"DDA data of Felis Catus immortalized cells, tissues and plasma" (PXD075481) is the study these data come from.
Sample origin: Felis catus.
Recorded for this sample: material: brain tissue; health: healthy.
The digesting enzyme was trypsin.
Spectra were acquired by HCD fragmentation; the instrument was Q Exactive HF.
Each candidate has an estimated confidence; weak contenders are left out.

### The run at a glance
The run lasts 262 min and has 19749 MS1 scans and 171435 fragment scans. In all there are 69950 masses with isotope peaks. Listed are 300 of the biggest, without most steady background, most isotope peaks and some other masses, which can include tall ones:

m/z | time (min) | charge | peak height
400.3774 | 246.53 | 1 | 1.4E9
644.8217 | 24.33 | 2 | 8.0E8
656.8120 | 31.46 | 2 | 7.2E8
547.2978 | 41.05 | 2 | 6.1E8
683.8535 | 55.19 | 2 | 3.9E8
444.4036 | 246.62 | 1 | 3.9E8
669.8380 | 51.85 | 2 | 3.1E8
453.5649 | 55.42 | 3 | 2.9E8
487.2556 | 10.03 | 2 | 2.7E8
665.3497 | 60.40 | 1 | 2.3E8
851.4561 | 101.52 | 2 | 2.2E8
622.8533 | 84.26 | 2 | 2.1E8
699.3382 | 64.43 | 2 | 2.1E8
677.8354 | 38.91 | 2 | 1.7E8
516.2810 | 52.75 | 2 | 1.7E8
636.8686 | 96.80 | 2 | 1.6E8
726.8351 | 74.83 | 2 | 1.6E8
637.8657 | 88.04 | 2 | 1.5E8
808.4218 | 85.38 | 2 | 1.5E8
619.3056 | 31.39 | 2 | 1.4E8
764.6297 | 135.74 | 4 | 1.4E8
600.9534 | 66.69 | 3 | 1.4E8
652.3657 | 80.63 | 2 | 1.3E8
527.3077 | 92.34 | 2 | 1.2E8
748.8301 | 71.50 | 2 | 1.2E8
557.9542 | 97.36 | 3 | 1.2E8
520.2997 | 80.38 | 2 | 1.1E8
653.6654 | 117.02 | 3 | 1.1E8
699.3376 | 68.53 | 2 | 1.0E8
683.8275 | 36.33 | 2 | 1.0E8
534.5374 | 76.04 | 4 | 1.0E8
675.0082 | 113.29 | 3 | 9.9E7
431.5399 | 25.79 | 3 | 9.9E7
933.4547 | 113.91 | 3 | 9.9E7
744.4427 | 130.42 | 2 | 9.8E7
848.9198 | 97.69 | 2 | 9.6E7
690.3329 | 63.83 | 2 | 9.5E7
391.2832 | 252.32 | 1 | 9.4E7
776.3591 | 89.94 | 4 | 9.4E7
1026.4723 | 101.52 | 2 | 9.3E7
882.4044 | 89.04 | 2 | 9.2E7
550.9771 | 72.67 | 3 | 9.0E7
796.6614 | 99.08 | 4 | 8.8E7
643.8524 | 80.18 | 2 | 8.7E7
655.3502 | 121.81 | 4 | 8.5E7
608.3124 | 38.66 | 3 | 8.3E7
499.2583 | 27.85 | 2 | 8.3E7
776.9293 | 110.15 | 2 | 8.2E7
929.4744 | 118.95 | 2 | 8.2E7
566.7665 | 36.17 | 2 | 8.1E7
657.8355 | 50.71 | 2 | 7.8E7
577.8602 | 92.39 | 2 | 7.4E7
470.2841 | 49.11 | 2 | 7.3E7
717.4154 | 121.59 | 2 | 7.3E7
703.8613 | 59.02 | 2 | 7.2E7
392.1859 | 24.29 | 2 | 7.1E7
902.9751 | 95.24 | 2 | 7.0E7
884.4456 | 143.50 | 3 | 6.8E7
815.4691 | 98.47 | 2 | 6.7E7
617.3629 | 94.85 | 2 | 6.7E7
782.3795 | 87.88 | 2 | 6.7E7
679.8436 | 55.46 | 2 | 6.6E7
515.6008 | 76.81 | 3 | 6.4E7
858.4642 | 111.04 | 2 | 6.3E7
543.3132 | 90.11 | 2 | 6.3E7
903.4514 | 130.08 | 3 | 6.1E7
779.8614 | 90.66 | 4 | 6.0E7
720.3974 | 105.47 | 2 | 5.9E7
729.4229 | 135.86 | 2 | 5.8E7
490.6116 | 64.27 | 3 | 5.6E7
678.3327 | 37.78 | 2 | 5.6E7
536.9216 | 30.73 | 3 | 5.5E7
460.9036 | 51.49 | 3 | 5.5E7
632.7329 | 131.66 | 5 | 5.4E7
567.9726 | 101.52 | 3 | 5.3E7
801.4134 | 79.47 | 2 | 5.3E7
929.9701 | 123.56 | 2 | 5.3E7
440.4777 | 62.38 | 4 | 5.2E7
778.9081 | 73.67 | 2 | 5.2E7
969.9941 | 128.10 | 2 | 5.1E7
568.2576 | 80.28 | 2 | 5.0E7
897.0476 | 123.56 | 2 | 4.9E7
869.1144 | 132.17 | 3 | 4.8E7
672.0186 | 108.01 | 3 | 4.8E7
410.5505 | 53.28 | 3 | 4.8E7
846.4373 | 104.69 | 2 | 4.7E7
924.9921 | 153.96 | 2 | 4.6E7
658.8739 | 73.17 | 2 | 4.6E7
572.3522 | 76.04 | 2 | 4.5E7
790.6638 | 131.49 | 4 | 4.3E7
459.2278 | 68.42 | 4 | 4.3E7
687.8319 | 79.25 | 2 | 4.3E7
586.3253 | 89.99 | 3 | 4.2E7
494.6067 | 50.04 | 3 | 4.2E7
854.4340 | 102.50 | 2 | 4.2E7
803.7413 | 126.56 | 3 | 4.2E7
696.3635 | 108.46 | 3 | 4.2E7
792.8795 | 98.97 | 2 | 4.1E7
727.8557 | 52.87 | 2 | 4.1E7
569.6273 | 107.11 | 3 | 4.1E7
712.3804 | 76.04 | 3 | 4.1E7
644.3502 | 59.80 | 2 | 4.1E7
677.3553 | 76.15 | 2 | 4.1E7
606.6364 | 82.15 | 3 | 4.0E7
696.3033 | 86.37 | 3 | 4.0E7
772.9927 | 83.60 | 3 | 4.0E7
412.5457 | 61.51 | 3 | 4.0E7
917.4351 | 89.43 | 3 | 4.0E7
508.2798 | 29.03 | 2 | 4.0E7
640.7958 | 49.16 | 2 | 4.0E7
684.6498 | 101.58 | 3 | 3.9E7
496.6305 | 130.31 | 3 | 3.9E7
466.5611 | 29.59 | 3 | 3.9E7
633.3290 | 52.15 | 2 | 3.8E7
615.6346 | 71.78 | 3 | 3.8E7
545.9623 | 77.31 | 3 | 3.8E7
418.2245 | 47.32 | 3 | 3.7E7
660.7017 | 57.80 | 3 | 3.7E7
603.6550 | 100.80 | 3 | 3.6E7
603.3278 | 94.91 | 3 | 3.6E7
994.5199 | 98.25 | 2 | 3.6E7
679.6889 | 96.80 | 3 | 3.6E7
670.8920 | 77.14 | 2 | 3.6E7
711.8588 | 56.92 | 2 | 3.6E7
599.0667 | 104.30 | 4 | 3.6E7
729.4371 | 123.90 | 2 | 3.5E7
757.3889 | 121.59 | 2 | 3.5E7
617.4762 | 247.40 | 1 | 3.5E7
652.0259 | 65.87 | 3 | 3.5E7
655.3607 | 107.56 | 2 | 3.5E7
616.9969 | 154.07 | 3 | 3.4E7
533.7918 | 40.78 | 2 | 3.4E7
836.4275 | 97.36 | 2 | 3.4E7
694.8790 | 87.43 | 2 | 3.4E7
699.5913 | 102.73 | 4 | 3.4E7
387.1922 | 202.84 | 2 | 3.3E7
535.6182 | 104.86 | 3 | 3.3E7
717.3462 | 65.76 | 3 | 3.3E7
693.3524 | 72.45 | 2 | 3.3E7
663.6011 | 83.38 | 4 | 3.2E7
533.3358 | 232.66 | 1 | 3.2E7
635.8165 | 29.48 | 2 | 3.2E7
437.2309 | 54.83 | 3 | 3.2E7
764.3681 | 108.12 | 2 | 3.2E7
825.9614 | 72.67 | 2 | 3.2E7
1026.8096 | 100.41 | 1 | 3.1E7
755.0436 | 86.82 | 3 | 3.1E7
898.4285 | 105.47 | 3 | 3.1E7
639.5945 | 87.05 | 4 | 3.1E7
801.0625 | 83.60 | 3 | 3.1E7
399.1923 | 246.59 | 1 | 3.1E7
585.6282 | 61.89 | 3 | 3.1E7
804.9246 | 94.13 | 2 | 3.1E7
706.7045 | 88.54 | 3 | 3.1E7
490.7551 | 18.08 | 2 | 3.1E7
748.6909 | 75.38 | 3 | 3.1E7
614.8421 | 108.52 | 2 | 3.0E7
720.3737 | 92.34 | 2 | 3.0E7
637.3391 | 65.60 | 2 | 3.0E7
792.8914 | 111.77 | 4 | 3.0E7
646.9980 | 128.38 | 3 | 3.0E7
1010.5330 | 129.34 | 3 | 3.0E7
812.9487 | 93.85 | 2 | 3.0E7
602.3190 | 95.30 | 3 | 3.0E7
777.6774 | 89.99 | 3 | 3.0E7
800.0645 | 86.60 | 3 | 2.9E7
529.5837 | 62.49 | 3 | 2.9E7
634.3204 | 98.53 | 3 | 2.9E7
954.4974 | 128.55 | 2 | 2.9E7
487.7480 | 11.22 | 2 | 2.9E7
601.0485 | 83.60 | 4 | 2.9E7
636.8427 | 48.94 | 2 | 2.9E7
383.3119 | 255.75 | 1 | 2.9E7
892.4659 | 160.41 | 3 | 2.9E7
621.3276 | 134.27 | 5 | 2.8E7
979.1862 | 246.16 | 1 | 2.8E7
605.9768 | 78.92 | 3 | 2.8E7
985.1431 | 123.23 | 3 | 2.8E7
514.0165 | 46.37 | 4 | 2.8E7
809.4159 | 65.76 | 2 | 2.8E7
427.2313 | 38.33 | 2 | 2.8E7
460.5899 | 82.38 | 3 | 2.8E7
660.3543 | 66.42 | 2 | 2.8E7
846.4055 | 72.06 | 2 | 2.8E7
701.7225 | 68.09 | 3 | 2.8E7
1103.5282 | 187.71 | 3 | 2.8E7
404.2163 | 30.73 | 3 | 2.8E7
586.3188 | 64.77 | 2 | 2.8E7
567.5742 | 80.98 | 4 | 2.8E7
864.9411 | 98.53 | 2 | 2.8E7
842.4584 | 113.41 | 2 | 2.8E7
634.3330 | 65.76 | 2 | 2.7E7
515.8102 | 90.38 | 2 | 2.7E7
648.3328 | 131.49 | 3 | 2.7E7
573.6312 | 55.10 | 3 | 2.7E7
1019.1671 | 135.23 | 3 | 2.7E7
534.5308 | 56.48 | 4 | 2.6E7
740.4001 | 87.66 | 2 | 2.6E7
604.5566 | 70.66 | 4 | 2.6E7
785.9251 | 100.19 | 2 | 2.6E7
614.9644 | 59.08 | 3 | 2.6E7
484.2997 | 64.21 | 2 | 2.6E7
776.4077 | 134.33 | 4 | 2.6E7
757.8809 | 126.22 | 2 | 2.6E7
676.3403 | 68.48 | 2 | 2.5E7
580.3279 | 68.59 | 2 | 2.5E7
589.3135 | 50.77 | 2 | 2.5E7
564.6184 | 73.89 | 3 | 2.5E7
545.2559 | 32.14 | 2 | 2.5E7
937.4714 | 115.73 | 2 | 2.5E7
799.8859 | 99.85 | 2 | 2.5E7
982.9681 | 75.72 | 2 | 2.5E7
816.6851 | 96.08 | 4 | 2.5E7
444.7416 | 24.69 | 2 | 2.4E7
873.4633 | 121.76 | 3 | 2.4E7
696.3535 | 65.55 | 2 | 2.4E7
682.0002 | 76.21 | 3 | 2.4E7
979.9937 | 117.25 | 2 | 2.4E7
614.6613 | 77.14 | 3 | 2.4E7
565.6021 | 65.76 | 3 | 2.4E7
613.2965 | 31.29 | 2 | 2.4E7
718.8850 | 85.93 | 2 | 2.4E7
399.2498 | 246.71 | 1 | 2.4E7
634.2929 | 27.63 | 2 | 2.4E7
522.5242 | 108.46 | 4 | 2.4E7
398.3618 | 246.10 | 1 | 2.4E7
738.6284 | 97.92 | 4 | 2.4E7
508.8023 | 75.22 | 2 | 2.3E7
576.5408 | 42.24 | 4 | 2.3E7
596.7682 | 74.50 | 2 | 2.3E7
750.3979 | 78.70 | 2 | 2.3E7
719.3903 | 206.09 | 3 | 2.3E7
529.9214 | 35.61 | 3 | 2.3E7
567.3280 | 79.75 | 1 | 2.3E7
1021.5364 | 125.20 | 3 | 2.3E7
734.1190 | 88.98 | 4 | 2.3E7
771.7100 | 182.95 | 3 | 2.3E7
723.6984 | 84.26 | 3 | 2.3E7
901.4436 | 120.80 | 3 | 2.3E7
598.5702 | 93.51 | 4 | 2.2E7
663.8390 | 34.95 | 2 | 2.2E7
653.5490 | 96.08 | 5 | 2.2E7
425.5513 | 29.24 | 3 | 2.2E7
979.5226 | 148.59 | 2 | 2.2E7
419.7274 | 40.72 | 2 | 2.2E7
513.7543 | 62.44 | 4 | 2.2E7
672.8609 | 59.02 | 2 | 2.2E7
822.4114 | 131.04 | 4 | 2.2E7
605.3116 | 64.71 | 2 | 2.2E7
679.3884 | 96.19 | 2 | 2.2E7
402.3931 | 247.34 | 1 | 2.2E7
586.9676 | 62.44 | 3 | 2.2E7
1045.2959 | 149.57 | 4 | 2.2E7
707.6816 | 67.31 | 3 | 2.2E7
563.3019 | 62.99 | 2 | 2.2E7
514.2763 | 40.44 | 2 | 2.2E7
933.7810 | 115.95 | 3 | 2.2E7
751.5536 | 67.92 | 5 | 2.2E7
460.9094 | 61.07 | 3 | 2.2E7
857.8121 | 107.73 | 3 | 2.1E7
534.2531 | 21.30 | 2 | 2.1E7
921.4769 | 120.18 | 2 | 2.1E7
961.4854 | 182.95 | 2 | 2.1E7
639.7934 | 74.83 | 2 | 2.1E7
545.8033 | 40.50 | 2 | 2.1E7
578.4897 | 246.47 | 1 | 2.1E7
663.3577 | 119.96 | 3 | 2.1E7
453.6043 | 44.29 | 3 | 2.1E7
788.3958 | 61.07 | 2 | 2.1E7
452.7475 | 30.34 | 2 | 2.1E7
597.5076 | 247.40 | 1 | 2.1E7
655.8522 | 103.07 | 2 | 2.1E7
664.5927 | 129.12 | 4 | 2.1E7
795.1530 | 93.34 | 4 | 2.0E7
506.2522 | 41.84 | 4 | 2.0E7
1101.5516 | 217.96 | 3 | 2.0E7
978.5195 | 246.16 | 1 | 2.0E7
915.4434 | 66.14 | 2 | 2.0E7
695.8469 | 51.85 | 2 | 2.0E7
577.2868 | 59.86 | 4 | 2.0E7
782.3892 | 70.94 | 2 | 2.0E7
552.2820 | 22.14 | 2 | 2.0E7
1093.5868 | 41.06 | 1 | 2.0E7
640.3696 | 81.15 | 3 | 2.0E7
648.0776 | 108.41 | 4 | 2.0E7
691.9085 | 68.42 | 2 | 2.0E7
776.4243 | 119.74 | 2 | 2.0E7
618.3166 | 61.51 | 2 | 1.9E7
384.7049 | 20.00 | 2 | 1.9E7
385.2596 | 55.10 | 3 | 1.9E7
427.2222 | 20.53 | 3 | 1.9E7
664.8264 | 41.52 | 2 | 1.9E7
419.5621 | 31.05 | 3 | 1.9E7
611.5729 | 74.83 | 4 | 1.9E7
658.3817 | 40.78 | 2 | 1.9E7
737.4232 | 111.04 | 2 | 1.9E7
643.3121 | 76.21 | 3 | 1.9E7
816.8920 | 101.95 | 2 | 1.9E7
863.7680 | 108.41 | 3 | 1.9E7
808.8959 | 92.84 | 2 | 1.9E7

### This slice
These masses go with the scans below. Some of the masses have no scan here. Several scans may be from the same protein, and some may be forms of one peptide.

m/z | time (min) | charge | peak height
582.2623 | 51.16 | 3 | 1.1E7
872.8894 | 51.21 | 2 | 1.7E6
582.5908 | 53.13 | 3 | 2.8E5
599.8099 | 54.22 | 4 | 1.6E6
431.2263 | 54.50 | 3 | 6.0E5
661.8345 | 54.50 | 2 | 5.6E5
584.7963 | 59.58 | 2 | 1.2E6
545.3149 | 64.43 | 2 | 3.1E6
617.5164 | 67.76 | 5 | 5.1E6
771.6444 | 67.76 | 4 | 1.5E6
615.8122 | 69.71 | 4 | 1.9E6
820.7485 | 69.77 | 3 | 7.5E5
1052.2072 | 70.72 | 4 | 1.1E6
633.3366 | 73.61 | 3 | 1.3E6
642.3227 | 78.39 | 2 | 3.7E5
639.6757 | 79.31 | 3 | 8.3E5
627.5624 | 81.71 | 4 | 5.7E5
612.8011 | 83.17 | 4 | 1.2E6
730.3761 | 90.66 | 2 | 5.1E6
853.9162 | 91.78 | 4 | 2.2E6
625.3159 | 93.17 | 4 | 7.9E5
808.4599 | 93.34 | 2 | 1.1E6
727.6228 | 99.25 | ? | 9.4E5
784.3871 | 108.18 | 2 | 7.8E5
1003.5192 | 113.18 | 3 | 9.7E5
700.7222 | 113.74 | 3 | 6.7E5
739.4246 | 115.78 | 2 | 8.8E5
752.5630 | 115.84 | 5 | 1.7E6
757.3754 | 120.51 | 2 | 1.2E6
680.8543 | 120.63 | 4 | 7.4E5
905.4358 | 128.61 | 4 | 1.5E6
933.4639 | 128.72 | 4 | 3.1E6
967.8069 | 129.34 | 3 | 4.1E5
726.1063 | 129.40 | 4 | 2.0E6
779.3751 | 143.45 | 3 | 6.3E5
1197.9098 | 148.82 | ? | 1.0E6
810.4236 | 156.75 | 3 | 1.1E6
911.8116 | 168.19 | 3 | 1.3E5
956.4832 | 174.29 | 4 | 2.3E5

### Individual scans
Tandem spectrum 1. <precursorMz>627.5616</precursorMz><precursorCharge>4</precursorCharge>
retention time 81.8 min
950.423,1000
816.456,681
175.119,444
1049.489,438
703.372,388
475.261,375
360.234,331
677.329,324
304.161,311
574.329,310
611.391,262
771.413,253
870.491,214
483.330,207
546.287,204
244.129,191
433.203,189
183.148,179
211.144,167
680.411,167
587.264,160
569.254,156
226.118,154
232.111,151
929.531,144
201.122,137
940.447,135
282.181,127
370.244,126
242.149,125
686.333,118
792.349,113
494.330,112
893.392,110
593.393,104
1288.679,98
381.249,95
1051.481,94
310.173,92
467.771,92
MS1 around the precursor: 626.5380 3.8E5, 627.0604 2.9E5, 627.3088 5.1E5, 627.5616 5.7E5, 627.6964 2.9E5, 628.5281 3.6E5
What each peak is: y1 = 175.119 | y2 = 304.161 | y3 = 433.203 | y4 = 546.287 | y5 = 677.329 | y6 = 792.349 | y7 = 893.392 | y8 = 950.423 | y9 = 1049.489 | b3 = 370.244 | b4 = 483.330 | b5 = 611.391 | b6 = 771.413 | b7 = 870.491 | LQ internal = 242.149 | DK internal = 244.129
Best candidate: KLQIQC(cam)VVEDDKVGTDMLEER with an M+2 precursor [very high]

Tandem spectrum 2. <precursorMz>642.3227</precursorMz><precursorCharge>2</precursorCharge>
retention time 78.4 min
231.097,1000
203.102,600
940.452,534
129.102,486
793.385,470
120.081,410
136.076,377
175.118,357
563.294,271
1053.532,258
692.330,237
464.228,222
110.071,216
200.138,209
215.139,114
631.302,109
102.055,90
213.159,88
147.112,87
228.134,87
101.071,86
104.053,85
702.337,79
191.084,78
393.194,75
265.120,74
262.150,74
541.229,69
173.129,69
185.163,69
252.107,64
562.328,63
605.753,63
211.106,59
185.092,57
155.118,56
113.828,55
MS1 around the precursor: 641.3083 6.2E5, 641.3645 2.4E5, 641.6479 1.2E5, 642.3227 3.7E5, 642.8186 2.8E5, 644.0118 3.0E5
What each peak is: y1 = 175.118 | y3 = 393.194 | y4 = 464.228 | y5 = 563.294 | y6 = 692.330 | y7 = 793.385 | y8 = 940.452 | y9 = 1053.532 | b2 = 231.097 | a2 = 203.102 | imm. E = 102.055 | imm. M = 104.053 | imm. F = 120.081
Best candidate: TEIFTEVASMR [very high]

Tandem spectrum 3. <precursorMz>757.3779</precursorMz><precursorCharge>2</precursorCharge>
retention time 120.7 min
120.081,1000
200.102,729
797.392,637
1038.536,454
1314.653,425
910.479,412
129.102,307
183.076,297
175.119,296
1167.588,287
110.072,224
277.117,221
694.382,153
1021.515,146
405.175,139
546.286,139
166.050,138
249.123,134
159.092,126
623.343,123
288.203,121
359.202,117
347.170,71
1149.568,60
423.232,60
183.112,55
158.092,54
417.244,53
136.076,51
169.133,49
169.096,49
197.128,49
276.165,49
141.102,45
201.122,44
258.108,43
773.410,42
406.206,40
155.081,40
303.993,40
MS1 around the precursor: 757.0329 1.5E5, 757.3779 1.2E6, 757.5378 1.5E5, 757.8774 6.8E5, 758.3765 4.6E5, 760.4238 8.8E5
What each peak is: y1 = 175.119 | y2 = 276.165 | y3 = 423.232 | y5 = 623.343 | y6 = 694.382 | y7 = 797.392 | y8 = 910.479 | y9 = 1038.536 | y10 = 1167.588 | y11 = 1314.653 | b2 = 200.102 | b3 = 347.170 | y1-NH3 = 158.092 | y3-NH3 = 406.206 | y9-NH3 = 1021.515 | y10-H2O = 1149.568 | b2-NH3 = 183.076 | SL-H2O internal = 183.112 | SL internal = 201.122 | FT internal = 249.123 | EQ internal = 258.108 | FE internal = 277.117 | QFE internal = 405.175 | imm. F = 120.081
Best candidate: AQFEQLCASLFTR [very high]

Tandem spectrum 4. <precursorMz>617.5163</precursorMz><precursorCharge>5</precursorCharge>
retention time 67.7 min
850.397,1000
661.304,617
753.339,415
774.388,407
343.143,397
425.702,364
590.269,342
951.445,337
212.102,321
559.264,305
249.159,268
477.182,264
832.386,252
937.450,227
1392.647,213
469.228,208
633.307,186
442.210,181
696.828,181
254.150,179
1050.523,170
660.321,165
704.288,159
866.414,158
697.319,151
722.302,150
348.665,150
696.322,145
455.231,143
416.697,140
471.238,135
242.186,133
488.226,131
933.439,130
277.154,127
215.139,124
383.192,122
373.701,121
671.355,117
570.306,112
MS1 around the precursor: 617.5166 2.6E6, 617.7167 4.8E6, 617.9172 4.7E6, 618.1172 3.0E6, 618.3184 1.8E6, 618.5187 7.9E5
What each peak is: y4 = 488.226 | y5 = 559.264 | y6 = 696.322 | y6²⁺ = 348.665 | y7 = 753.339 | y8 = 850.397 | y8²⁺ = 425.702 | y9 = 951.445 | y13 = 1392.647 | y13²⁺ = 696.828 | b6 = 661.304 | b7 = 774.388 | b8 = 937.450 | b8²⁺ = 469.228 | y8-H2O = 832.386 | y8-H2O²⁺ = 416.697 | y9-H2O = 933.439 | b3-H2O = 254.150 | b12-H2O²⁺ = 660.321 | a6 = 633.307 | PN internal = 212.102 | TL internal = 215.139 | LK internal = 242.186 | IY-CO internal = 249.159 | IY internal = 277.154 | PNM internal = 343.143 | PNMV internal = 442.210 | KPNM internal = 471.238 | SDHH internal = 477.182
Best candidate: ALSDHHIYLEGTLLKPNMVTPGHACTHK [high]

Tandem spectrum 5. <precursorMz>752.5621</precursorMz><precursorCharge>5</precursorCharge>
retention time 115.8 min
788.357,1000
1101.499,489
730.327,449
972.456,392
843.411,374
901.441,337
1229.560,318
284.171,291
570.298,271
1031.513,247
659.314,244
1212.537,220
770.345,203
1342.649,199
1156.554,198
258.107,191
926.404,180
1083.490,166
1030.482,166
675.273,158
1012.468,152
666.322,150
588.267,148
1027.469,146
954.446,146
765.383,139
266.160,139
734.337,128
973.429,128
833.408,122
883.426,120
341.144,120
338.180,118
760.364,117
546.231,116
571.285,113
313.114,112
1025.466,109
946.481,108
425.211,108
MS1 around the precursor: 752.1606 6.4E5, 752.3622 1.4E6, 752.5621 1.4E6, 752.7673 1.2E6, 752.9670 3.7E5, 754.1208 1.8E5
What each peak is: y2 = 284.171 | y5 = 570.298 | y6 = 730.327 | y7 = 843.411 | y8 = 972.456 | y9 = 1101.499 | y10 = 1229.560 | y11 = 1342.649 | y19³⁺ = 734.337 | y22³⁺ = 833.408 | b3 = 338.180 | b4 = 425.211 | b6 = 659.314 | b7 = 788.357 | b8 = 901.441 | b9 = 1030.482 | y2-H2O = 266.160 | y8-H2O = 954.446 | y9-H2O = 1083.490 | y10-NH3 = 1212.537 | b7-H2O = 770.345 | b8-H2O = 883.426 | b9-H2O = 1012.468 | a7 = 760.364 | EQ internal = 258.107
Best candidate: ISHSYAEIEQTIALDHSEGFSVLQEELC(cam)SAQHK with an M+2 precursor [high]

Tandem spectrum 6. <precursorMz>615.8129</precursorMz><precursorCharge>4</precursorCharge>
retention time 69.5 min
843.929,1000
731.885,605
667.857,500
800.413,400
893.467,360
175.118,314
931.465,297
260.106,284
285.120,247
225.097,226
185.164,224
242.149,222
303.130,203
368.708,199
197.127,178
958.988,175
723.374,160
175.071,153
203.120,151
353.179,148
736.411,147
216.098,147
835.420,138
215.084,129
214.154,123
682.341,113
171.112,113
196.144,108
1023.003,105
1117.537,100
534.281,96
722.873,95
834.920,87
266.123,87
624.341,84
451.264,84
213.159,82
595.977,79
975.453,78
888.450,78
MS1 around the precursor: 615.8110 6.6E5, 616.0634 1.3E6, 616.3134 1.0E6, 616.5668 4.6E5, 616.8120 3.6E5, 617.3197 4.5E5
What each peak is: y1 = 175.118 | y3 = 451.264 | y5 = 736.411 | y5²⁺ = 368.708 | y10²⁺ = 624.341 | y11²⁺ = 667.857 | y12²⁺ = 731.885 | y13²⁺ = 800.413 | y14²⁺ = 843.929 | y15²⁺ = 893.467 | y15³⁺ = 595.977 | y16²⁺ = 958.988 | y18²⁺ = 1023.003 | y18³⁺ = 682.341 | b2 = 175.071 | b3 = 303.130 | y7-NH3 = 931.465 | y12-H2O²⁺ = 722.873 | y12-NH3²⁺ = 723.374 | y14-H2O²⁺ = 834.920 | y14-NH3²⁺ = 835.420 | b3-H2O = 285.120 | IG internal = 171.112 | VI-CO internal = 185.164 | VI internal = 213.159 | QI-CO internal = 214.154 | SQ internal = 216.098 | SH internal = 225.097 | QI internal = 242.149 | GAM internal = 260.106 | HQ internal = 266.123
Best candidate: SSQIGAMVSHQSSVIPDREYLR [very high]

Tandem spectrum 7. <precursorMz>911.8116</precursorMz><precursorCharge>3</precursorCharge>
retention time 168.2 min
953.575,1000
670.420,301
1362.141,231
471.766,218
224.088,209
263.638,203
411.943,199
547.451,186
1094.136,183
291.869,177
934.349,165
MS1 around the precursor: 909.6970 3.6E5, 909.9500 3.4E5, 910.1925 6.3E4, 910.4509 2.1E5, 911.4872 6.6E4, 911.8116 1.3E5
What each peak is: y6 = 670.420 | y9 = 953.575
Best candidate: FLAWNFEALTQAEAWPSVPTALLR with an M+2 precursor [low] / FLAWN(deam)FEALTQAEAWPSVPTALLR with an M+1 precursor [very low]

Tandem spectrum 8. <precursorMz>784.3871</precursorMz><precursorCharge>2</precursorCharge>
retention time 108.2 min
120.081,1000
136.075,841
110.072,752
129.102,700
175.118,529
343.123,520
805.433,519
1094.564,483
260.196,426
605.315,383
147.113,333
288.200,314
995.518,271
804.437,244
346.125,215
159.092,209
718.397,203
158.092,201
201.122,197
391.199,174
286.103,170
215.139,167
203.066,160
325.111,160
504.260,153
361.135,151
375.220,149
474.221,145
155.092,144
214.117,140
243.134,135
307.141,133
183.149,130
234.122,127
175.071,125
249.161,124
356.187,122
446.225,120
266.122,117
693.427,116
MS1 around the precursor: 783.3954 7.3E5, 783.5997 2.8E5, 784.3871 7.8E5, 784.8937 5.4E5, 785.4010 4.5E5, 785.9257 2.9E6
What each peak is: y1 = 147.113 | y2 = 260.196 | y3 = 375.220 | y4 = 504.260 | y5 = 605.315 | y6 = 718.397 | y8 = 995.518 | y9 = 1094.564 | b2 = 203.066 | b4 = 361.135 | b5 = 474.221 | y1-H2O = 129.102 | b3-H2O = 286.103 | b4-H2O = 343.123 | a2 = 175.071 | a5 = 446.225 | TED internal = 346.125 | NYL internal = 391.199 | imm. Y = 136.075
Best candidate: DSTGLVNYLTEDLK [very high]

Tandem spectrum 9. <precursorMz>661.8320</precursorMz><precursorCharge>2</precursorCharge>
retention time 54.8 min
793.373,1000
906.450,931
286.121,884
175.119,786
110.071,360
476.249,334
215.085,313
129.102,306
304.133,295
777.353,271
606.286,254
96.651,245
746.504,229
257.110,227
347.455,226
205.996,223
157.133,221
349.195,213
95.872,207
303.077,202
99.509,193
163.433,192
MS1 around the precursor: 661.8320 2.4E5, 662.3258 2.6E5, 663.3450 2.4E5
What each peak is: y1 = 175.119 | y4 = 476.249 | y7 = 793.373 | y8 = 906.450 | b3 = 304.133 | b2-H2O = 215.085 | b3-H2O = 286.121
Best candidate: MTAILTTDVSDR [high]

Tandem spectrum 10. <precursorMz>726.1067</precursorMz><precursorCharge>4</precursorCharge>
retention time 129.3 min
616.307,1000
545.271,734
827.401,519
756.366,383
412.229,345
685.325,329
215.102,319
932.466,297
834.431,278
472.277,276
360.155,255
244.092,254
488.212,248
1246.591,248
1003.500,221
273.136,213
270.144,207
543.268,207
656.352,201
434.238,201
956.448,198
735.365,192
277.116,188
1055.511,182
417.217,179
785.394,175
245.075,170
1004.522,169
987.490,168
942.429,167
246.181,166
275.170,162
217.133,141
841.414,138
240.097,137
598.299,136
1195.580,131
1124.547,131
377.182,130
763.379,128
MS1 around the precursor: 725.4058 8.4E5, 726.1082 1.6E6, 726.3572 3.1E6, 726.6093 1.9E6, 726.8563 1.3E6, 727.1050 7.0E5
What each peak is: y3 = 275.170 | y4 = 412.229 | y5 = 543.268 | y6 = 656.352 | y7 = 785.394 | y8 = 932.466 | y9 = 1003.500 | y11 = 1246.591 | b2 = 215.102 | b8 = 942.429 | b9 = 1055.511 | y13-H2O²⁺ = 735.365 | PFD internal = 360.155 | PFDQ internal = 488.212
Best candidate: VDEFVTHNLPFDQINEAFELMHAGK [high]
Further peaks fit a co-eluting peptide: AGYTDKVVIGMDVAASEFFR [z=3] - y4 = 598.299 | y5 = 685.325 | y6 = 756.366 | y7 = 827.401 | b8 = 834.431

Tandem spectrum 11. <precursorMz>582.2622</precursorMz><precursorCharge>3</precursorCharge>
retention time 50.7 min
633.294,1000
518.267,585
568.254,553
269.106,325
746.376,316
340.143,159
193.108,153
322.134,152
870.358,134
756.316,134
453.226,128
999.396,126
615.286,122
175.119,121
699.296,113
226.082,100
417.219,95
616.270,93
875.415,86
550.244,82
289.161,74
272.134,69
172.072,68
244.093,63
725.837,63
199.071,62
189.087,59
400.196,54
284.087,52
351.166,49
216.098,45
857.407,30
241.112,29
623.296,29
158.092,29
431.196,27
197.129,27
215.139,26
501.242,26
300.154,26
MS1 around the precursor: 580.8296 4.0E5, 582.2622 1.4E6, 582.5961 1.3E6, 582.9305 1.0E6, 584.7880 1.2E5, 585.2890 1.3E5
What each peak is: y1 = 175.119 | y2 = 289.161 | y3 = 417.219 | y4 = 518.267 | y5 = 633.294 | y6 = 746.376 | y7 = 875.415 | b2 = 269.106 | b3 = 340.143 | b4 = 453.226 | b5 = 568.254 | b6 = 699.296 | b7 = 756.316 | b8 = 870.358 | b9 = 999.396 | y1-NH3 = 158.092 | y2-NH3 = 272.134 | y3-NH3 = 400.196 | y4-NH3 = 501.242 | y5-H2O = 615.286 | y5-NH3 = 616.270 | y7-H2O = 857.407 | b3-H2O = 322.134 | b5-H2O = 550.244 | a2 = 241.112 | GN internal = 172.072 | NE-CO internal = 216.098 | NE-H2O internal = 226.082 | NE internal = 244.093 | ALD internal = 300.154 | MALD internal = 431.196
Best candidate: HMALDMGNEIDTQNR [very high]

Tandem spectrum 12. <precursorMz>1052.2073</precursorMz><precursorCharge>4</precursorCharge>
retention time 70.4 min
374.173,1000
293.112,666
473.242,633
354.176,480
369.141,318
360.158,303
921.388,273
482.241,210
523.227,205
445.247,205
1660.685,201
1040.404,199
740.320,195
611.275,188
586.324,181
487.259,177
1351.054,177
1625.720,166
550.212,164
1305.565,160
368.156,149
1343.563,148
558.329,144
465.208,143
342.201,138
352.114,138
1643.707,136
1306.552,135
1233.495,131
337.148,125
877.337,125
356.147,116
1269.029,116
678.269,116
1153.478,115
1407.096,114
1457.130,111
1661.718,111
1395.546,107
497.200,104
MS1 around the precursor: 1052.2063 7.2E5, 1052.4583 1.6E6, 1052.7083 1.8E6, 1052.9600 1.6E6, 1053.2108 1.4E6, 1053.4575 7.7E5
What each peak is: y7 = 921.388 | y10 = 1306.552 | b3 = 374.173 | b4 = 473.242 | b5 = 586.324 | b14 = 1625.720 | y2-H2O = 293.112 | y4-H2O = 550.212 | y5-H2O = 678.269 | y22-NH3²⁺ = 1351.054 | a4 = 445.247 | a5 = 558.329 | EVL internal = 342.201 | QQP internal = 354.176 | PEE internal = 356.147 | MEV internal = 360.158 | HEQQ internal = 523.227 | PQQQE internal = 611.275 | PQQQEE internal = 740.320
Best candidate: LMEVLYASEEHEGHPEEPEAEEQVHEQQPQQQEEY [low]

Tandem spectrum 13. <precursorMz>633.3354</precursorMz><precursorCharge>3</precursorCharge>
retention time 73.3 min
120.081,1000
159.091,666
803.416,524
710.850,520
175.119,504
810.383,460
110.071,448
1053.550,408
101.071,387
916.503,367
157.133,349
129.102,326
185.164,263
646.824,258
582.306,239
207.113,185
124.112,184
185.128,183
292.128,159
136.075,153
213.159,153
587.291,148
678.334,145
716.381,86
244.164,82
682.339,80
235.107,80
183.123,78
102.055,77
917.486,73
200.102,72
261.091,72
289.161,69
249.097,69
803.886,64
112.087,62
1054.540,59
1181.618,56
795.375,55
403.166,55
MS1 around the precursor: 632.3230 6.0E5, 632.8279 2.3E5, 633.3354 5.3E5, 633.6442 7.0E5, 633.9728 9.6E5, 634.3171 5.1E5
What each peak is: y1 = 175.119 | y6 = 716.381 | y7 = 803.416 | y8 = 916.503 | y9 = 1053.550 | y10 = 1181.618 | b2 = 185.128 | y10-H2O²⁺ = 582.306 | b6-NH3 = 587.291 | a2 = 157.133 | AQ internal = 200.102 | SF-CO internal = 207.113 | SF internal = 235.107 | SFG internal = 292.128 | imm. Q = 101.071 | imm. H = 110.071 | imm. R-NH3 = 112.087 | imm. F = 120.081
Best candidate: IAQSFGLQHLSSGHFLR [high]

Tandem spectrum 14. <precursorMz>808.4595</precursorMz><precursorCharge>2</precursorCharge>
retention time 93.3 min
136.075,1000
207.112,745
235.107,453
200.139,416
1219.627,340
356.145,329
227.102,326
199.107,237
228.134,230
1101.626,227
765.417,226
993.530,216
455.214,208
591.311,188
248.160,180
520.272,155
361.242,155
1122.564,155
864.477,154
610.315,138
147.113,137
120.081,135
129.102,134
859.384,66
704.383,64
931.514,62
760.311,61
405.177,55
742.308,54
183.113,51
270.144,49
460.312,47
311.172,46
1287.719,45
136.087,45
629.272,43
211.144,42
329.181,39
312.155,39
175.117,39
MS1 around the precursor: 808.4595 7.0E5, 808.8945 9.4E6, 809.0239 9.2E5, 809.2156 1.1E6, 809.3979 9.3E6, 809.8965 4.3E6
What each peak is: y1 = 147.113 | y6 = 520.272 | y7 = 591.311 | y8 = 704.383 | y10 = 931.514 | y12 = 1101.626 | y14 = 1287.719 | b2 = 228.134 | b3 = 329.181 | y1-H2O = 129.102 | b3-H2O = 311.172 | b3-NH3 = 312.155 | a2 = 200.139
Best candidate: NLTSVGLNLIASGGTAK [very high]
Further peaks fit a co-eluting peptide: SFYPEEVSSMVLTK [z=2] - b2 = 235.107 | y2 = 248.160 | y3 = 361.242 | y4 = 460.312 | y7 = 765.417 | y9 = 993.530 | y10 = 1122.564 | y11 = 1219.627

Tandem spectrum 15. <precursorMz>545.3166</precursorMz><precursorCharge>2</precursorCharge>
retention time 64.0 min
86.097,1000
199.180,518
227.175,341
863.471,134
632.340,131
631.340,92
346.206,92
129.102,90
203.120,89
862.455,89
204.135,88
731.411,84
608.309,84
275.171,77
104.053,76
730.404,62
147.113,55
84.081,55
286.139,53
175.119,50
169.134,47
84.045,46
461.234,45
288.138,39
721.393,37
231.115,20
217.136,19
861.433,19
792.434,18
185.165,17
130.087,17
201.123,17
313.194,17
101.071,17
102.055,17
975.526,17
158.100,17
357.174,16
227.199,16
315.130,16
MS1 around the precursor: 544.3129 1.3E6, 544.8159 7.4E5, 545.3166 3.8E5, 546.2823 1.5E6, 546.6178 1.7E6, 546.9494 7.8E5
What each peak is: y1 = 175.119 | y6 = 608.309 | y7 = 721.393 | y8 = 792.434 | y9 = 863.471 | b2 = 227.175 | a2 = 199.180 | imm. L/I = 86.097
Best candidate: LIAALGAYAAR [high]
Further peaks fit a co-eluting peptide: KQMRILMVGLDAAGK [z=3] - y1 = 147.113 | y2 = 204.135 | y3 = 275.171 | y4 = 346.206 | y5 = 461.234 | y7 = 631.340 | y8 = 730.404

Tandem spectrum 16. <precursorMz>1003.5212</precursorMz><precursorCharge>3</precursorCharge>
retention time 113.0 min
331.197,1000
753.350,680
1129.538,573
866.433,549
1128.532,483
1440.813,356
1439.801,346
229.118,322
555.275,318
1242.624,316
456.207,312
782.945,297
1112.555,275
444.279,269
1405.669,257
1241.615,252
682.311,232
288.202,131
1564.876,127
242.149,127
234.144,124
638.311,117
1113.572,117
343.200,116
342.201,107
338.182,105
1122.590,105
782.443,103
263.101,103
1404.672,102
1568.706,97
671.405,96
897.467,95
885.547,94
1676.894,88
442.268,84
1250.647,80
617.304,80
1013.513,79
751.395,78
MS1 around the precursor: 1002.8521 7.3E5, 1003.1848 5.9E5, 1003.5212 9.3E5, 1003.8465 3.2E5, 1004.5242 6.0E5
What each peak is: y2 = 234.144 | y3 = 331.197 | y4 = 444.279 | y6 = 671.405 | y8 = 885.547 | y13 = 1439.801 | b3 = 338.182 | b6 = 682.311 | b7 = 753.350 | b8 = 866.433 | b9 = 1013.513 | b10 = 1128.532 | b11 = 1241.615 | b12 = 1404.672 | DI internal = 229.118 | IQ internal = 242.149 | FD internal = 263.101 | QVTI internal = 442.268 | PTEQ internal = 456.207 | PTEQV internal = 555.275 | b10 iso1 = 1129.538 | b11 iso1 = 1242.624 | b12 iso1 = 1405.669 | y13 iso1 = 1440.813
Best candidate: TVHSEQAIFDIYYPTEQVTIQVLPSK with an M+2 precursor [high]

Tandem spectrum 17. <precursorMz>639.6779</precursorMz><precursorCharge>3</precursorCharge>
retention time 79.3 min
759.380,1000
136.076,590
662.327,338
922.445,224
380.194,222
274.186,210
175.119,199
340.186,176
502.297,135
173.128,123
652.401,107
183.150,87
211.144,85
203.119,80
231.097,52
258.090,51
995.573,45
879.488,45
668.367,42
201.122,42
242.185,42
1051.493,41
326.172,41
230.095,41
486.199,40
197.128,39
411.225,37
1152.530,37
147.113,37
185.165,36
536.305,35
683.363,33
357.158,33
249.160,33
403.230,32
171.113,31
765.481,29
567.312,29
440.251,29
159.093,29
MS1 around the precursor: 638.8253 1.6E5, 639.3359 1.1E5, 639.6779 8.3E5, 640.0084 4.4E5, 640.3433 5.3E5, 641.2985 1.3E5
What each peak is: y1 = 175.119 | y2 = 274.186 | y3 = 403.230 | y4 = 502.297 | y5 = 662.327 | y6 = 759.380 | y6²⁺ = 380.194 | y7 = 922.445 | y8 = 1051.493 | y9 = 1152.530 | b2 = 242.185 | b6 = 652.401 | b7 = 765.481 | b9 = 995.573 | b4-NH3²⁺ = 197.128 | PL-CO internal = 183.150 | PL internal = 211.144 | PC(cam)-CO internal = 230.095 | TE internal = 231.097 | PC(cam) internal = 258.090 | PLE internal = 340.186 | PC(cam)V internal = 357.158 | APLE internal = 411.225 | PC(cam)VE internal = 486.199 | PLEITE internal = 683.363 | imm. Y = 136.076
Best candidate: LKAPLEITEYPC(cam)VEVR [very high]

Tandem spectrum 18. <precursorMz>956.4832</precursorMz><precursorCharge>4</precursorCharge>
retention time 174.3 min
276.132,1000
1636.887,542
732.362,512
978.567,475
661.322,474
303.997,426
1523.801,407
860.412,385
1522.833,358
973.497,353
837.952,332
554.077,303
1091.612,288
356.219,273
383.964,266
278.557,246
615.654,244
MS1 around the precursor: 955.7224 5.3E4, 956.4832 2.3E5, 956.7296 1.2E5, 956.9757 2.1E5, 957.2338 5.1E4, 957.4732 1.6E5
What each peak is: y6 = 661.322 | y7 = 732.362 | y8 = 860.412 | y9 = 973.497 | b3 = 356.219
Best candidate: ELIVDAEDTWIRLEGLSESTDYTVLLQAAQDTAR with an M+1 precursor [low]

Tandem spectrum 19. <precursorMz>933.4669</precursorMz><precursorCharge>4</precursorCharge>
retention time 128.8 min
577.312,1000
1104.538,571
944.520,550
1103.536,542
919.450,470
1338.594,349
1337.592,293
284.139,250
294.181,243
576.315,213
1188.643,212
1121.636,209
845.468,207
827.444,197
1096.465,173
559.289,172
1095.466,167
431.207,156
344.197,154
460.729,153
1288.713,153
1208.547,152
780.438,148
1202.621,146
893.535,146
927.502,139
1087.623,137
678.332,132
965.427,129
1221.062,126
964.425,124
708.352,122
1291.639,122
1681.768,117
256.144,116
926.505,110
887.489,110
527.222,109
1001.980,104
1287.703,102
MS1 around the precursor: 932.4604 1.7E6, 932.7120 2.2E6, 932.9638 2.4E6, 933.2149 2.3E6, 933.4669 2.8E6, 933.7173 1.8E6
What each peak is: y7 = 887.489 | y9 = 1087.623 | y10 = 1202.621 | y18²⁺ = 1001.980 | b7 = 780.438 | b8 = 893.535 | b10 = 1121.636
Best candidate: IYPHGLVLLDLQSYDGDSQGQEVDSLLNKVEER with an M+1 precursor [low] / IYPHGLVLLDLQ(deam)SYDGDSQGQEVDSLLNKVEER [very low]

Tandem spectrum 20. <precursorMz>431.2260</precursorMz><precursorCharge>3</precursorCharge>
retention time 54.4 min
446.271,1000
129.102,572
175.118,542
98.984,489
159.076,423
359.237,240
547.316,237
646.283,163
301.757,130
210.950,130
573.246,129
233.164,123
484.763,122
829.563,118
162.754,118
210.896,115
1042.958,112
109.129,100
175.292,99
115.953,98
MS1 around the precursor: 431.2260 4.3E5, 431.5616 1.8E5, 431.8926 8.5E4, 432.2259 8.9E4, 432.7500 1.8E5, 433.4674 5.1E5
What each peak is: y1 = 175.118 | b2²⁺ = 129.102
Best candidate: KKDYHAELMR with an M+1 precursor [low]

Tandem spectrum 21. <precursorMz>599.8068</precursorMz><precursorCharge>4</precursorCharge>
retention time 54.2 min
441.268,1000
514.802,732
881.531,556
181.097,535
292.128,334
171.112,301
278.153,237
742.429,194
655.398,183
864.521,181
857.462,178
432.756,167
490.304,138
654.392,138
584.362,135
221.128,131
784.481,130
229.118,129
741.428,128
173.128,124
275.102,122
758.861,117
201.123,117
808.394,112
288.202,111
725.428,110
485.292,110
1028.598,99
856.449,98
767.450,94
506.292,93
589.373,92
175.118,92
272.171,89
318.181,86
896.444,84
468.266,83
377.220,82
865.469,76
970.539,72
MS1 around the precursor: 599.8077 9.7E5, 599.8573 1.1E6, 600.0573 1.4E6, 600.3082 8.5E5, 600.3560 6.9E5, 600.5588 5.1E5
What each peak is: y2 = 278.153 | y3 = 377.220 | y4 = 490.304 | y5 = 589.373 | y15²⁺ = 896.444 | b2 = 292.128 | b2-NH3 = 275.102
Best candidate: YQLSIHEREDSPQSHVLVMK [high]

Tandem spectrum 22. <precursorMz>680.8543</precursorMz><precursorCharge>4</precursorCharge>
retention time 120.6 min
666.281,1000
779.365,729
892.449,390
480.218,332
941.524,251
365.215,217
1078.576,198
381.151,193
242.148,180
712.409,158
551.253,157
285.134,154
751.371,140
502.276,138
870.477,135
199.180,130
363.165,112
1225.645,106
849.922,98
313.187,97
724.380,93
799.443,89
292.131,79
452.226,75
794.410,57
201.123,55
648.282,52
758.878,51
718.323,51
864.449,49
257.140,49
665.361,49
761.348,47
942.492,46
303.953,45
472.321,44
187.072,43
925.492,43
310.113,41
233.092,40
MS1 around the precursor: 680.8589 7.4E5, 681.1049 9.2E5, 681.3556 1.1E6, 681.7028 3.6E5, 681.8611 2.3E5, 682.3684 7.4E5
What each peak is: y3 = 365.215 | y4 = 502.276 | y6 = 712.409 | y7 = 799.443 | y8 = 870.477 | y9 = 941.524 | y10 = 1078.576 | y11 = 1225.645 | y13²⁺ = 758.878 | y14²⁺ = 794.410 | b3 = 310.113 | b4 = 381.151 | b5 = 480.218 | b6 = 551.253 | b7 = 666.281 | b8 = 779.365 | b9 = 892.449 | y2-NH3 = 201.123 | y15-NH3²⁺ = 849.922 | b8-H2O = 761.348 | a5 = 452.226 | a8 = 751.371 | a9 = 864.449 | DA internal = 187.072 | LQ internal = 242.148 | FH-CO internal = 257.140 | FH internal = 285.134 | LQA internal = 313.187 | QAY internal = 363.165
Best candidate: HGDAVADLLLQAYQFHAASPLHFAK [very high]

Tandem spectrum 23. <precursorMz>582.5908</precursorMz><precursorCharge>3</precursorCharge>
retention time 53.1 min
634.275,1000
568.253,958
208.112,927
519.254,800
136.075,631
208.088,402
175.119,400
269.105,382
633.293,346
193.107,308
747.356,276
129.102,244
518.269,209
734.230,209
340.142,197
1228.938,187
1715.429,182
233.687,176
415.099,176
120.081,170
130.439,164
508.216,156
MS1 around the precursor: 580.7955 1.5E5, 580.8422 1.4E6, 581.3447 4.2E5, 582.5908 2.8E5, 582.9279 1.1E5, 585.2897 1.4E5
Compared with scan 11, the neutral mass is about 0.99 Da heavier. Shared peaks include scan 11's b2, b3, b5 and y1. Shifted by that mass: that scan's y4 to 519.254, y5 to 634.275, y6 to 747.356.
What each peak is: y1 = 175.119 | y4 = 519.254 | y5 = 634.275 | y6 = 747.356 | b2 = 269.105 | b3 = 340.142 | b5 = 568.253
Best candidate: HMALDMGNEIDTQN(deam)R [high] / HMALDMGNEIDTQ(deam)NR [very low]

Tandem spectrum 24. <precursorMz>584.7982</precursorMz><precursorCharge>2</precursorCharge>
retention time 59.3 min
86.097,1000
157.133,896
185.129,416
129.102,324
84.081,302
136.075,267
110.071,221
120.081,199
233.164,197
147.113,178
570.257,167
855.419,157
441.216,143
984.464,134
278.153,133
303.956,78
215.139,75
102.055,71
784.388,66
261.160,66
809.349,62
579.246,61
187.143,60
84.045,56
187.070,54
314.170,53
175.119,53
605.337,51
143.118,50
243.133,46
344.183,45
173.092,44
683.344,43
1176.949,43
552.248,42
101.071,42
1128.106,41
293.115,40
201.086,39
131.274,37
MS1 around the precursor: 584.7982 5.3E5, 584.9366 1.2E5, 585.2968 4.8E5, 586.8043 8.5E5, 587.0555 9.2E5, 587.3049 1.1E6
What each peak is: y1 = 147.113 | y2 = 278.153 | y3 = 441.216 | y4 = 570.257 | y5 = 683.344 | y6 = 784.388 | y7 = 855.419 | y8 = 984.464 | b2 = 185.129 | b3 = 314.170 | y1-H2O = 129.102 | y4-H2O = 552.248 | a2 = 157.133 | AT internal = 173.092 | TI-CO internal = 187.143 | EA internal = 201.086 | TI internal = 215.139 | LE internal = 243.133 | EY internal = 293.115 | TIE internal = 344.183 | imm. E-H2O = 84.045 | imm. K-NH3 = 84.081 | imm. L/I = 86.097 | imm. E = 102.055 | imm. Y = 136.075
Best candidate: ALEATIEYMK [very high]

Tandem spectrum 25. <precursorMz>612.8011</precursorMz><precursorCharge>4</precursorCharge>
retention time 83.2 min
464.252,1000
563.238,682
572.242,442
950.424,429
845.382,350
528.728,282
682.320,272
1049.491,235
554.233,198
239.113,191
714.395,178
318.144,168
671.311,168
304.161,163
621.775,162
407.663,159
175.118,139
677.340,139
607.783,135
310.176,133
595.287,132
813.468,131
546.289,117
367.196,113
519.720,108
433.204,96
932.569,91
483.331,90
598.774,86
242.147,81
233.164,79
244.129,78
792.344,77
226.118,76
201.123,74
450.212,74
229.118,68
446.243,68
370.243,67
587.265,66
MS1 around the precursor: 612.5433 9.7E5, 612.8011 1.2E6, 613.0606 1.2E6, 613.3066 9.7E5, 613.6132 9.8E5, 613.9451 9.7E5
What each peak is: y1 = 175.118 | y2 = 304.161 | y3 = 433.204 | y4 = 546.289 | y8 = 950.424 | y9 = 1049.491 | b3 = 370.243 | b4 = 483.331 | b6 = 714.395 | b7 = 813.468 | b4-H2O²⁺ = 233.164
Best candidate: KLQIQCVVEDDKVGTDMLEER [very high]

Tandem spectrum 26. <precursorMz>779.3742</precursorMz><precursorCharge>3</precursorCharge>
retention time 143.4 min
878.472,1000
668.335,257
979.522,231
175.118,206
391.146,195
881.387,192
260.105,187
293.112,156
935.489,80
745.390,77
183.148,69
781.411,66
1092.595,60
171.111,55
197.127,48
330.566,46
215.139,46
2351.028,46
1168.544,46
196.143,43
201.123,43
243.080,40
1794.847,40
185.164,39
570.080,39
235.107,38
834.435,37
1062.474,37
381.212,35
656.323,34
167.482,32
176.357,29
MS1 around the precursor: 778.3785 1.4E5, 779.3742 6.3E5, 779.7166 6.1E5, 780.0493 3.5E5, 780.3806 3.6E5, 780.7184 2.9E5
What each peak is: y1 = 175.118 | y6 = 668.335 | y7 = 781.411 | y8 = 878.472 | y9 = 979.522 | y10 = 1092.595 | b2 = 260.105 | b3 = 391.146 | b7 = 881.387 | LT-H2O internal = 197.127 | IS internal = 201.123 | LT internal = 215.139 | AY internal = 235.107 | YE internal = 293.112
Best candidate: VC(cam)MVYDLYEALTPISTAYAR [high]

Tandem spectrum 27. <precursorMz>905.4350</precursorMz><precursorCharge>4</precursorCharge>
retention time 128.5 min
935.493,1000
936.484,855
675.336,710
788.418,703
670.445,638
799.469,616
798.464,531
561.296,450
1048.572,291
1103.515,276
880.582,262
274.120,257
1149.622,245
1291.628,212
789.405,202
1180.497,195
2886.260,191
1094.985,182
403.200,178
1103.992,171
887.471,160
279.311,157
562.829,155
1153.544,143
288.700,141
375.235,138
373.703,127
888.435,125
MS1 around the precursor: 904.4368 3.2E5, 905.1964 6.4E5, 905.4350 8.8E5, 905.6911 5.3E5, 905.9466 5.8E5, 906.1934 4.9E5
What each peak is: y3 = 375.235 | y5 = 561.296 | y6 = 675.336 | y7 = 788.418 | y8 = 935.493 | y9 = 1048.572 | y10 = 1149.622 | b10 = 1180.497 | b20²⁺ = 1103.992 | b20-H2O²⁺ = 1094.985
Best candidate: VFPHPQDC(cam)AQHLMN(deam)GDTLSGVYTIFLNGELSR with an M+1 precursor [moderate] / VFPHPQDC(cam)AQHLMNGDTLSGVYTIFLNGELSR with an M+2 precursor [very low]

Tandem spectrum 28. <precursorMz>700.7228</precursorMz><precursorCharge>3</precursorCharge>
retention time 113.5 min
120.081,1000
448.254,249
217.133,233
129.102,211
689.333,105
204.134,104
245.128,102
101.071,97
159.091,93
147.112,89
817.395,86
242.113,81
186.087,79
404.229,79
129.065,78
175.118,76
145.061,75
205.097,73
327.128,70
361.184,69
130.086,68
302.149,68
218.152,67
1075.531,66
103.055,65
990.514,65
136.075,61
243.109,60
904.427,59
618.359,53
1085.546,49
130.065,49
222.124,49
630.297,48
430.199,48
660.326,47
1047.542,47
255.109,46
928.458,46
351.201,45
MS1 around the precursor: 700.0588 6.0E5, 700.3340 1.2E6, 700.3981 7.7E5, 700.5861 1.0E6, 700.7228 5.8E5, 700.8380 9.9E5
What each peak is: y1 = 147.112 | y2 = 204.134 | y3 = 351.201 | y4 = 448.254 | y6 = 618.359 | y1-H2O = 129.102 | y1-NH3 = 130.086 | PFG internal = 302.149 | imm. F = 120.081
Best candidate: KIPSDVTEAEVISLGLPFGK [high]

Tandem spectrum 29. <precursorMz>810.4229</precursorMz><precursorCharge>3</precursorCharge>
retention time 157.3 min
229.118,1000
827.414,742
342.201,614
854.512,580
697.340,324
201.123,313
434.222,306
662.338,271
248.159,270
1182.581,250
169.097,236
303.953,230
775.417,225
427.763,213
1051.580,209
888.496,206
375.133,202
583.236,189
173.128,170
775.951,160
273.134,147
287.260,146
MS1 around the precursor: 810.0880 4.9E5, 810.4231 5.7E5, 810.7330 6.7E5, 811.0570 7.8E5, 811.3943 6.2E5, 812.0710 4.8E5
What each peak is: y2 = 248.159 | y4 = 434.222 | y6 = 662.338 | y7 = 775.417 | y8 = 888.496 | b2 = 229.118 | b3 = 342.201 | a2 = 201.123 | PA internal = 169.097
Best candidate: VELLPALTDNYM(ox)YLIIDGETK with an M+2 precursor [high] / VELLPALTDN(deam)YM(ox)YLIIDGETK with an M+1 precursor [very low]

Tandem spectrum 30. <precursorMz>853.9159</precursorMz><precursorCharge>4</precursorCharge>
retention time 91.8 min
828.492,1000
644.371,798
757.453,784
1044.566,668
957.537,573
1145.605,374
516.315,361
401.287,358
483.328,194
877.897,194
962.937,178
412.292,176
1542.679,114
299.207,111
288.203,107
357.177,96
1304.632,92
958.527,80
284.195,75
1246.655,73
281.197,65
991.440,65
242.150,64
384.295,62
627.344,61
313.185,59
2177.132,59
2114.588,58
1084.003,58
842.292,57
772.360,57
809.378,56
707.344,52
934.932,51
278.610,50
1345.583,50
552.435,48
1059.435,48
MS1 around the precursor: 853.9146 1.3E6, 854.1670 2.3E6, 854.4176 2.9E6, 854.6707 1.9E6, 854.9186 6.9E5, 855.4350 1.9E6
What each peak is: y2 = 288.203 | y3 = 401.287 | y4 = 516.315 | y5 = 644.371 | y6 = 757.453 | y7 = 828.492 | y8 = 957.537 | y9 = 1044.566 | y10 = 1145.605 | y11 = 1246.655 | b3 = 299.207 | b4 = 412.292 | b5 = 483.328 | b14 = 1542.679 | b16²⁺ = 877.897 | b18²⁺ = 962.937 | b19²⁺ = 991.440 | b21²⁺ = 1084.003 | y5-NH3 = 627.344 | b3-H2O = 281.197 | a4 = 384.295 | IQ internal = 242.150 | AVL internal = 284.195 | AIQ internal = 313.185 | IQD internal = 357.177
Best candidate: KAVLASMDNENMHTPDIGGQGTTSEAIQDIIR [very high]

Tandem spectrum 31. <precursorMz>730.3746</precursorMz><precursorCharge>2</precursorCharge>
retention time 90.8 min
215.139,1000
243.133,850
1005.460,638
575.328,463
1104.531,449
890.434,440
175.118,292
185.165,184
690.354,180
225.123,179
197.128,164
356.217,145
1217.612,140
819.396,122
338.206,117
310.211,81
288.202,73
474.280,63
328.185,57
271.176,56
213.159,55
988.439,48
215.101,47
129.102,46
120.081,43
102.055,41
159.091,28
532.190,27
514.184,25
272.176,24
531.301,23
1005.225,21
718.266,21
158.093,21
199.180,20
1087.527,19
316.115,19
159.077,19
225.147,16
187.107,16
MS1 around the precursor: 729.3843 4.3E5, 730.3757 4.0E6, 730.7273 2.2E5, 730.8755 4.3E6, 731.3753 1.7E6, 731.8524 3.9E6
What each peak is: y1 = 175.118 | y2 = 288.202 | y3 = 474.280 | y4 = 575.328 | y5 = 690.354 | y6 = 819.396 | y7 = 890.434 | y8 = 1005.460 | y9 = 1104.531 | y10 = 1217.612 | b2 = 243.133 | b3 = 356.217 | y1-NH3 = 158.093 | y2-NH3 = 271.176 | y8-NH3 = 988.439 | b2-H2O = 225.123 | b3-H2O = 338.206 | a1 = 102.055 | a2 = 215.139 | IV-CO internal = 185.165 | VD-CO internal = 187.107 | IV internal = 213.159 | VD internal = 215.101 | DAE internal = 316.115 | IVD internal = 328.185 | imm. W = 159.091
Best candidate: ELIVDAEDTWIR [very high]

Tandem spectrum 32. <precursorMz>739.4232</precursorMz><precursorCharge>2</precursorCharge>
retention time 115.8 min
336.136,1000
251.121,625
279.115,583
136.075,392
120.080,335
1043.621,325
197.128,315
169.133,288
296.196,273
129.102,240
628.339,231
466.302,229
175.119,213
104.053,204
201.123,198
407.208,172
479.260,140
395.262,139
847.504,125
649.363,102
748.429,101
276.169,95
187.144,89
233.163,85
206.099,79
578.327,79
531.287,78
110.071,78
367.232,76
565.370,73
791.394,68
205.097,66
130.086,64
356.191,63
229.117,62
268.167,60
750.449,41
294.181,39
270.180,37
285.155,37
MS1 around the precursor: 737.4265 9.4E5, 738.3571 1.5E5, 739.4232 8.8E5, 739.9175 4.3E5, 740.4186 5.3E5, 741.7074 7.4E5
What each peak is: y2 = 294.181 | y4 = 479.260 | y5 = 578.327 | y6 = 649.363 | y7 = 748.429 | y8 = 847.504 | y10 = 1043.621 | b2 = 279.115 | b3 = 336.136 | y1-H2O = 129.102 | y1-NH3 = 130.086 | y2-H2O = 276.169 | a2 = 251.121 | VP-CO internal = 169.133 | VP internal = 197.128 | FG internal = 205.097 | VVA internal = 270.180 | AVN internal = 285.155 | VPV internal = 296.196 | AVNA internal = 356.191 | VPVV internal = 395.262 | PVVVA internal = 466.302 | PVVVAV internal = 565.370 | imm. M = 104.053 | imm. F = 120.080
Best candidate: MFGVPVVVAVNAFK [high]

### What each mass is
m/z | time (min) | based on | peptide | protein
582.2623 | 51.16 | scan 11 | HMALDMGNEIDTQNR | SNAP25
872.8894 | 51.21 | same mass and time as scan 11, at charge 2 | HMALDMGNEIDTQNR | SNAP25
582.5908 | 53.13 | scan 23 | HMALDMGNEIDTQN(deam)R (site uncertain) | SNAP25
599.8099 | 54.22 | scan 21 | YQLSIHEREDSPQSHVLVMK | ATP1A2
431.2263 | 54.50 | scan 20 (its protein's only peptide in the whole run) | KKDYHAELMR with an M+1 precursor (only a guess) | DST, if the peptide is right (rests on one peptide)
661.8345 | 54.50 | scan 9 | MTAILTTDVSDR | ANK2
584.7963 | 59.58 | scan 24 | ALEATIEYMK | TLN2
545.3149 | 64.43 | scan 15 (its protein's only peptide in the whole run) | LIAALGAYAAR | PTPRN2 (rests on one peptide)
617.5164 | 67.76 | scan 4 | ALSDHHIYLEGTLLKPNMVTPGHACTHK | ALDOA
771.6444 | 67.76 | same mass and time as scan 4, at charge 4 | ALSDHHIYLEGTLLKPNMVTPGHACTHK | ALDOA
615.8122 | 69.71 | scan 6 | SSQIGAMVSHQSSVIPDREYLR | PNPO
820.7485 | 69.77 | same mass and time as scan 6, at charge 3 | SSQIGAMVSHQSSVIPDREYLR | PNPO
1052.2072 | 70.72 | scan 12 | LMEVLYASEEHEGHPEEPEAEEQVHEQQPQQQEEY (uncertain) | MAPRE2, if the peptide is right
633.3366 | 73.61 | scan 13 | IAQSFGLQHLSSGHFLR | AK4
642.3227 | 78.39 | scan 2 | TEIFTEVASMR | ANK2
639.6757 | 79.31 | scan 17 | LKAPLEITEYPC(cam)VEVR | ANK2
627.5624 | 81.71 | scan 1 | KLQIQC(cam)VVEDDKVGTDMLEER with an M+2 precursor | EEF1B2
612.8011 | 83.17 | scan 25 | KLQIQCVVEDDKVGTDMLEER | EEF1B2
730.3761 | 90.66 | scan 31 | ELIVDAEDTWIR | TNR
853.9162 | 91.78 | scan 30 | KAVLASMDNENMHTPDIGGQGTTSEAIQDIIR | IDH3G
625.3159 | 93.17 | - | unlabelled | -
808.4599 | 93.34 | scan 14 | NLTSVGLNLIASGGTAK | ATIC
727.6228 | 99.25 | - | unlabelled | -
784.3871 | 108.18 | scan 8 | DSTGLVNYLTEDLK | ANK2
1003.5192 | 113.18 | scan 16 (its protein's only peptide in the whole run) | TVHSEQAIFDIYYPTEQVTIQVLPSK with an M+2 precursor | ALCAM (rests on one peptide)
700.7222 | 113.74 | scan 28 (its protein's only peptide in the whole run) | KIPSDVTEAEVISLGLPFGK | PTBP3 (rests on one peptide)
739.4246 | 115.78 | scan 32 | MFGVPVVVAVNAFK | MTHFD1
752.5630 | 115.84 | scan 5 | ISHSYAEIEQTIALDHSEGFSVLQEELC(cam)SAQHK with an M+2 precursor | ANK2
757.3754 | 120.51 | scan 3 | AQFEQLCASLFTR | HSPA4L
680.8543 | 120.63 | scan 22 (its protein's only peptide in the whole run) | HGDAVADLLLQAYQFHAASPLHFAK | BTBD17 (rests on one peptide)
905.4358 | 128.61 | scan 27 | VFPHPQDC(cam)AQHLMN(deam)GDTLSGVYTIFLNGELSR with an M+1 precursor (uncertain) | TNR
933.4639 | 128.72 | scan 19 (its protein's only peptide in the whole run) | IYPHGLVLLDLQSYDGDSQGQEVDSLLNKVEER with an M+1 precursor (uncertain) | SMS, if the peptide is right (rests on one peptide)
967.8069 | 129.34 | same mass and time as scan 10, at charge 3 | VDEFVTHNLPFDQINEAFELMHAGK | ADH5
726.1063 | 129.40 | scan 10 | VDEFVTHNLPFDQINEAFELMHAGK | ADH5
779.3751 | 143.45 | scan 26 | VC(cam)MVYDLYEALTPISTAYAR | ATIC
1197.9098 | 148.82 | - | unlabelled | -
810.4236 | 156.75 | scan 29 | VELLPALTDNYM(ox)YLIIDGETK with an M+2 precursor | IGFALS
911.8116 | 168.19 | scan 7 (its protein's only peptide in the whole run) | FLAWNFEALTQAEAWPSVPTALLR with an M+2 precursor (only a guess) | LGALS3BP, if the peptide is right (rests on one peptide)
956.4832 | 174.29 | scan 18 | ELIVDAEDTWIRLEGLSESTDYTVLLQAAQDTAR with an M+1 precursor (uncertain) | TNR, if the peptide is right

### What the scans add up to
- Scans 2, 5, 8, 9 and 17: 5 peptides of Ankyrin 2 (ANK2, A0ABI7Y0V4). These scans cover residues 1543-1554, 1631-1646, 1658-1671, 2522-2532 and 3684-3716 of its 4159 residues.
- Scans 14 and 26: 2 peptides of Bifunctional purine biosynthesis protein ATIC (ATIC, A0ABI7ZRX7). These scans cover residues 23-39 and 286-305 of its 592 residues.
- Scans 27 and 31: 2 peptides of Tenascin R (TNR, A0ABI7WG18). These scans cover residues 1084-1095 and 1131-1162 of its 1358 residues. Scan 18 may belong here too.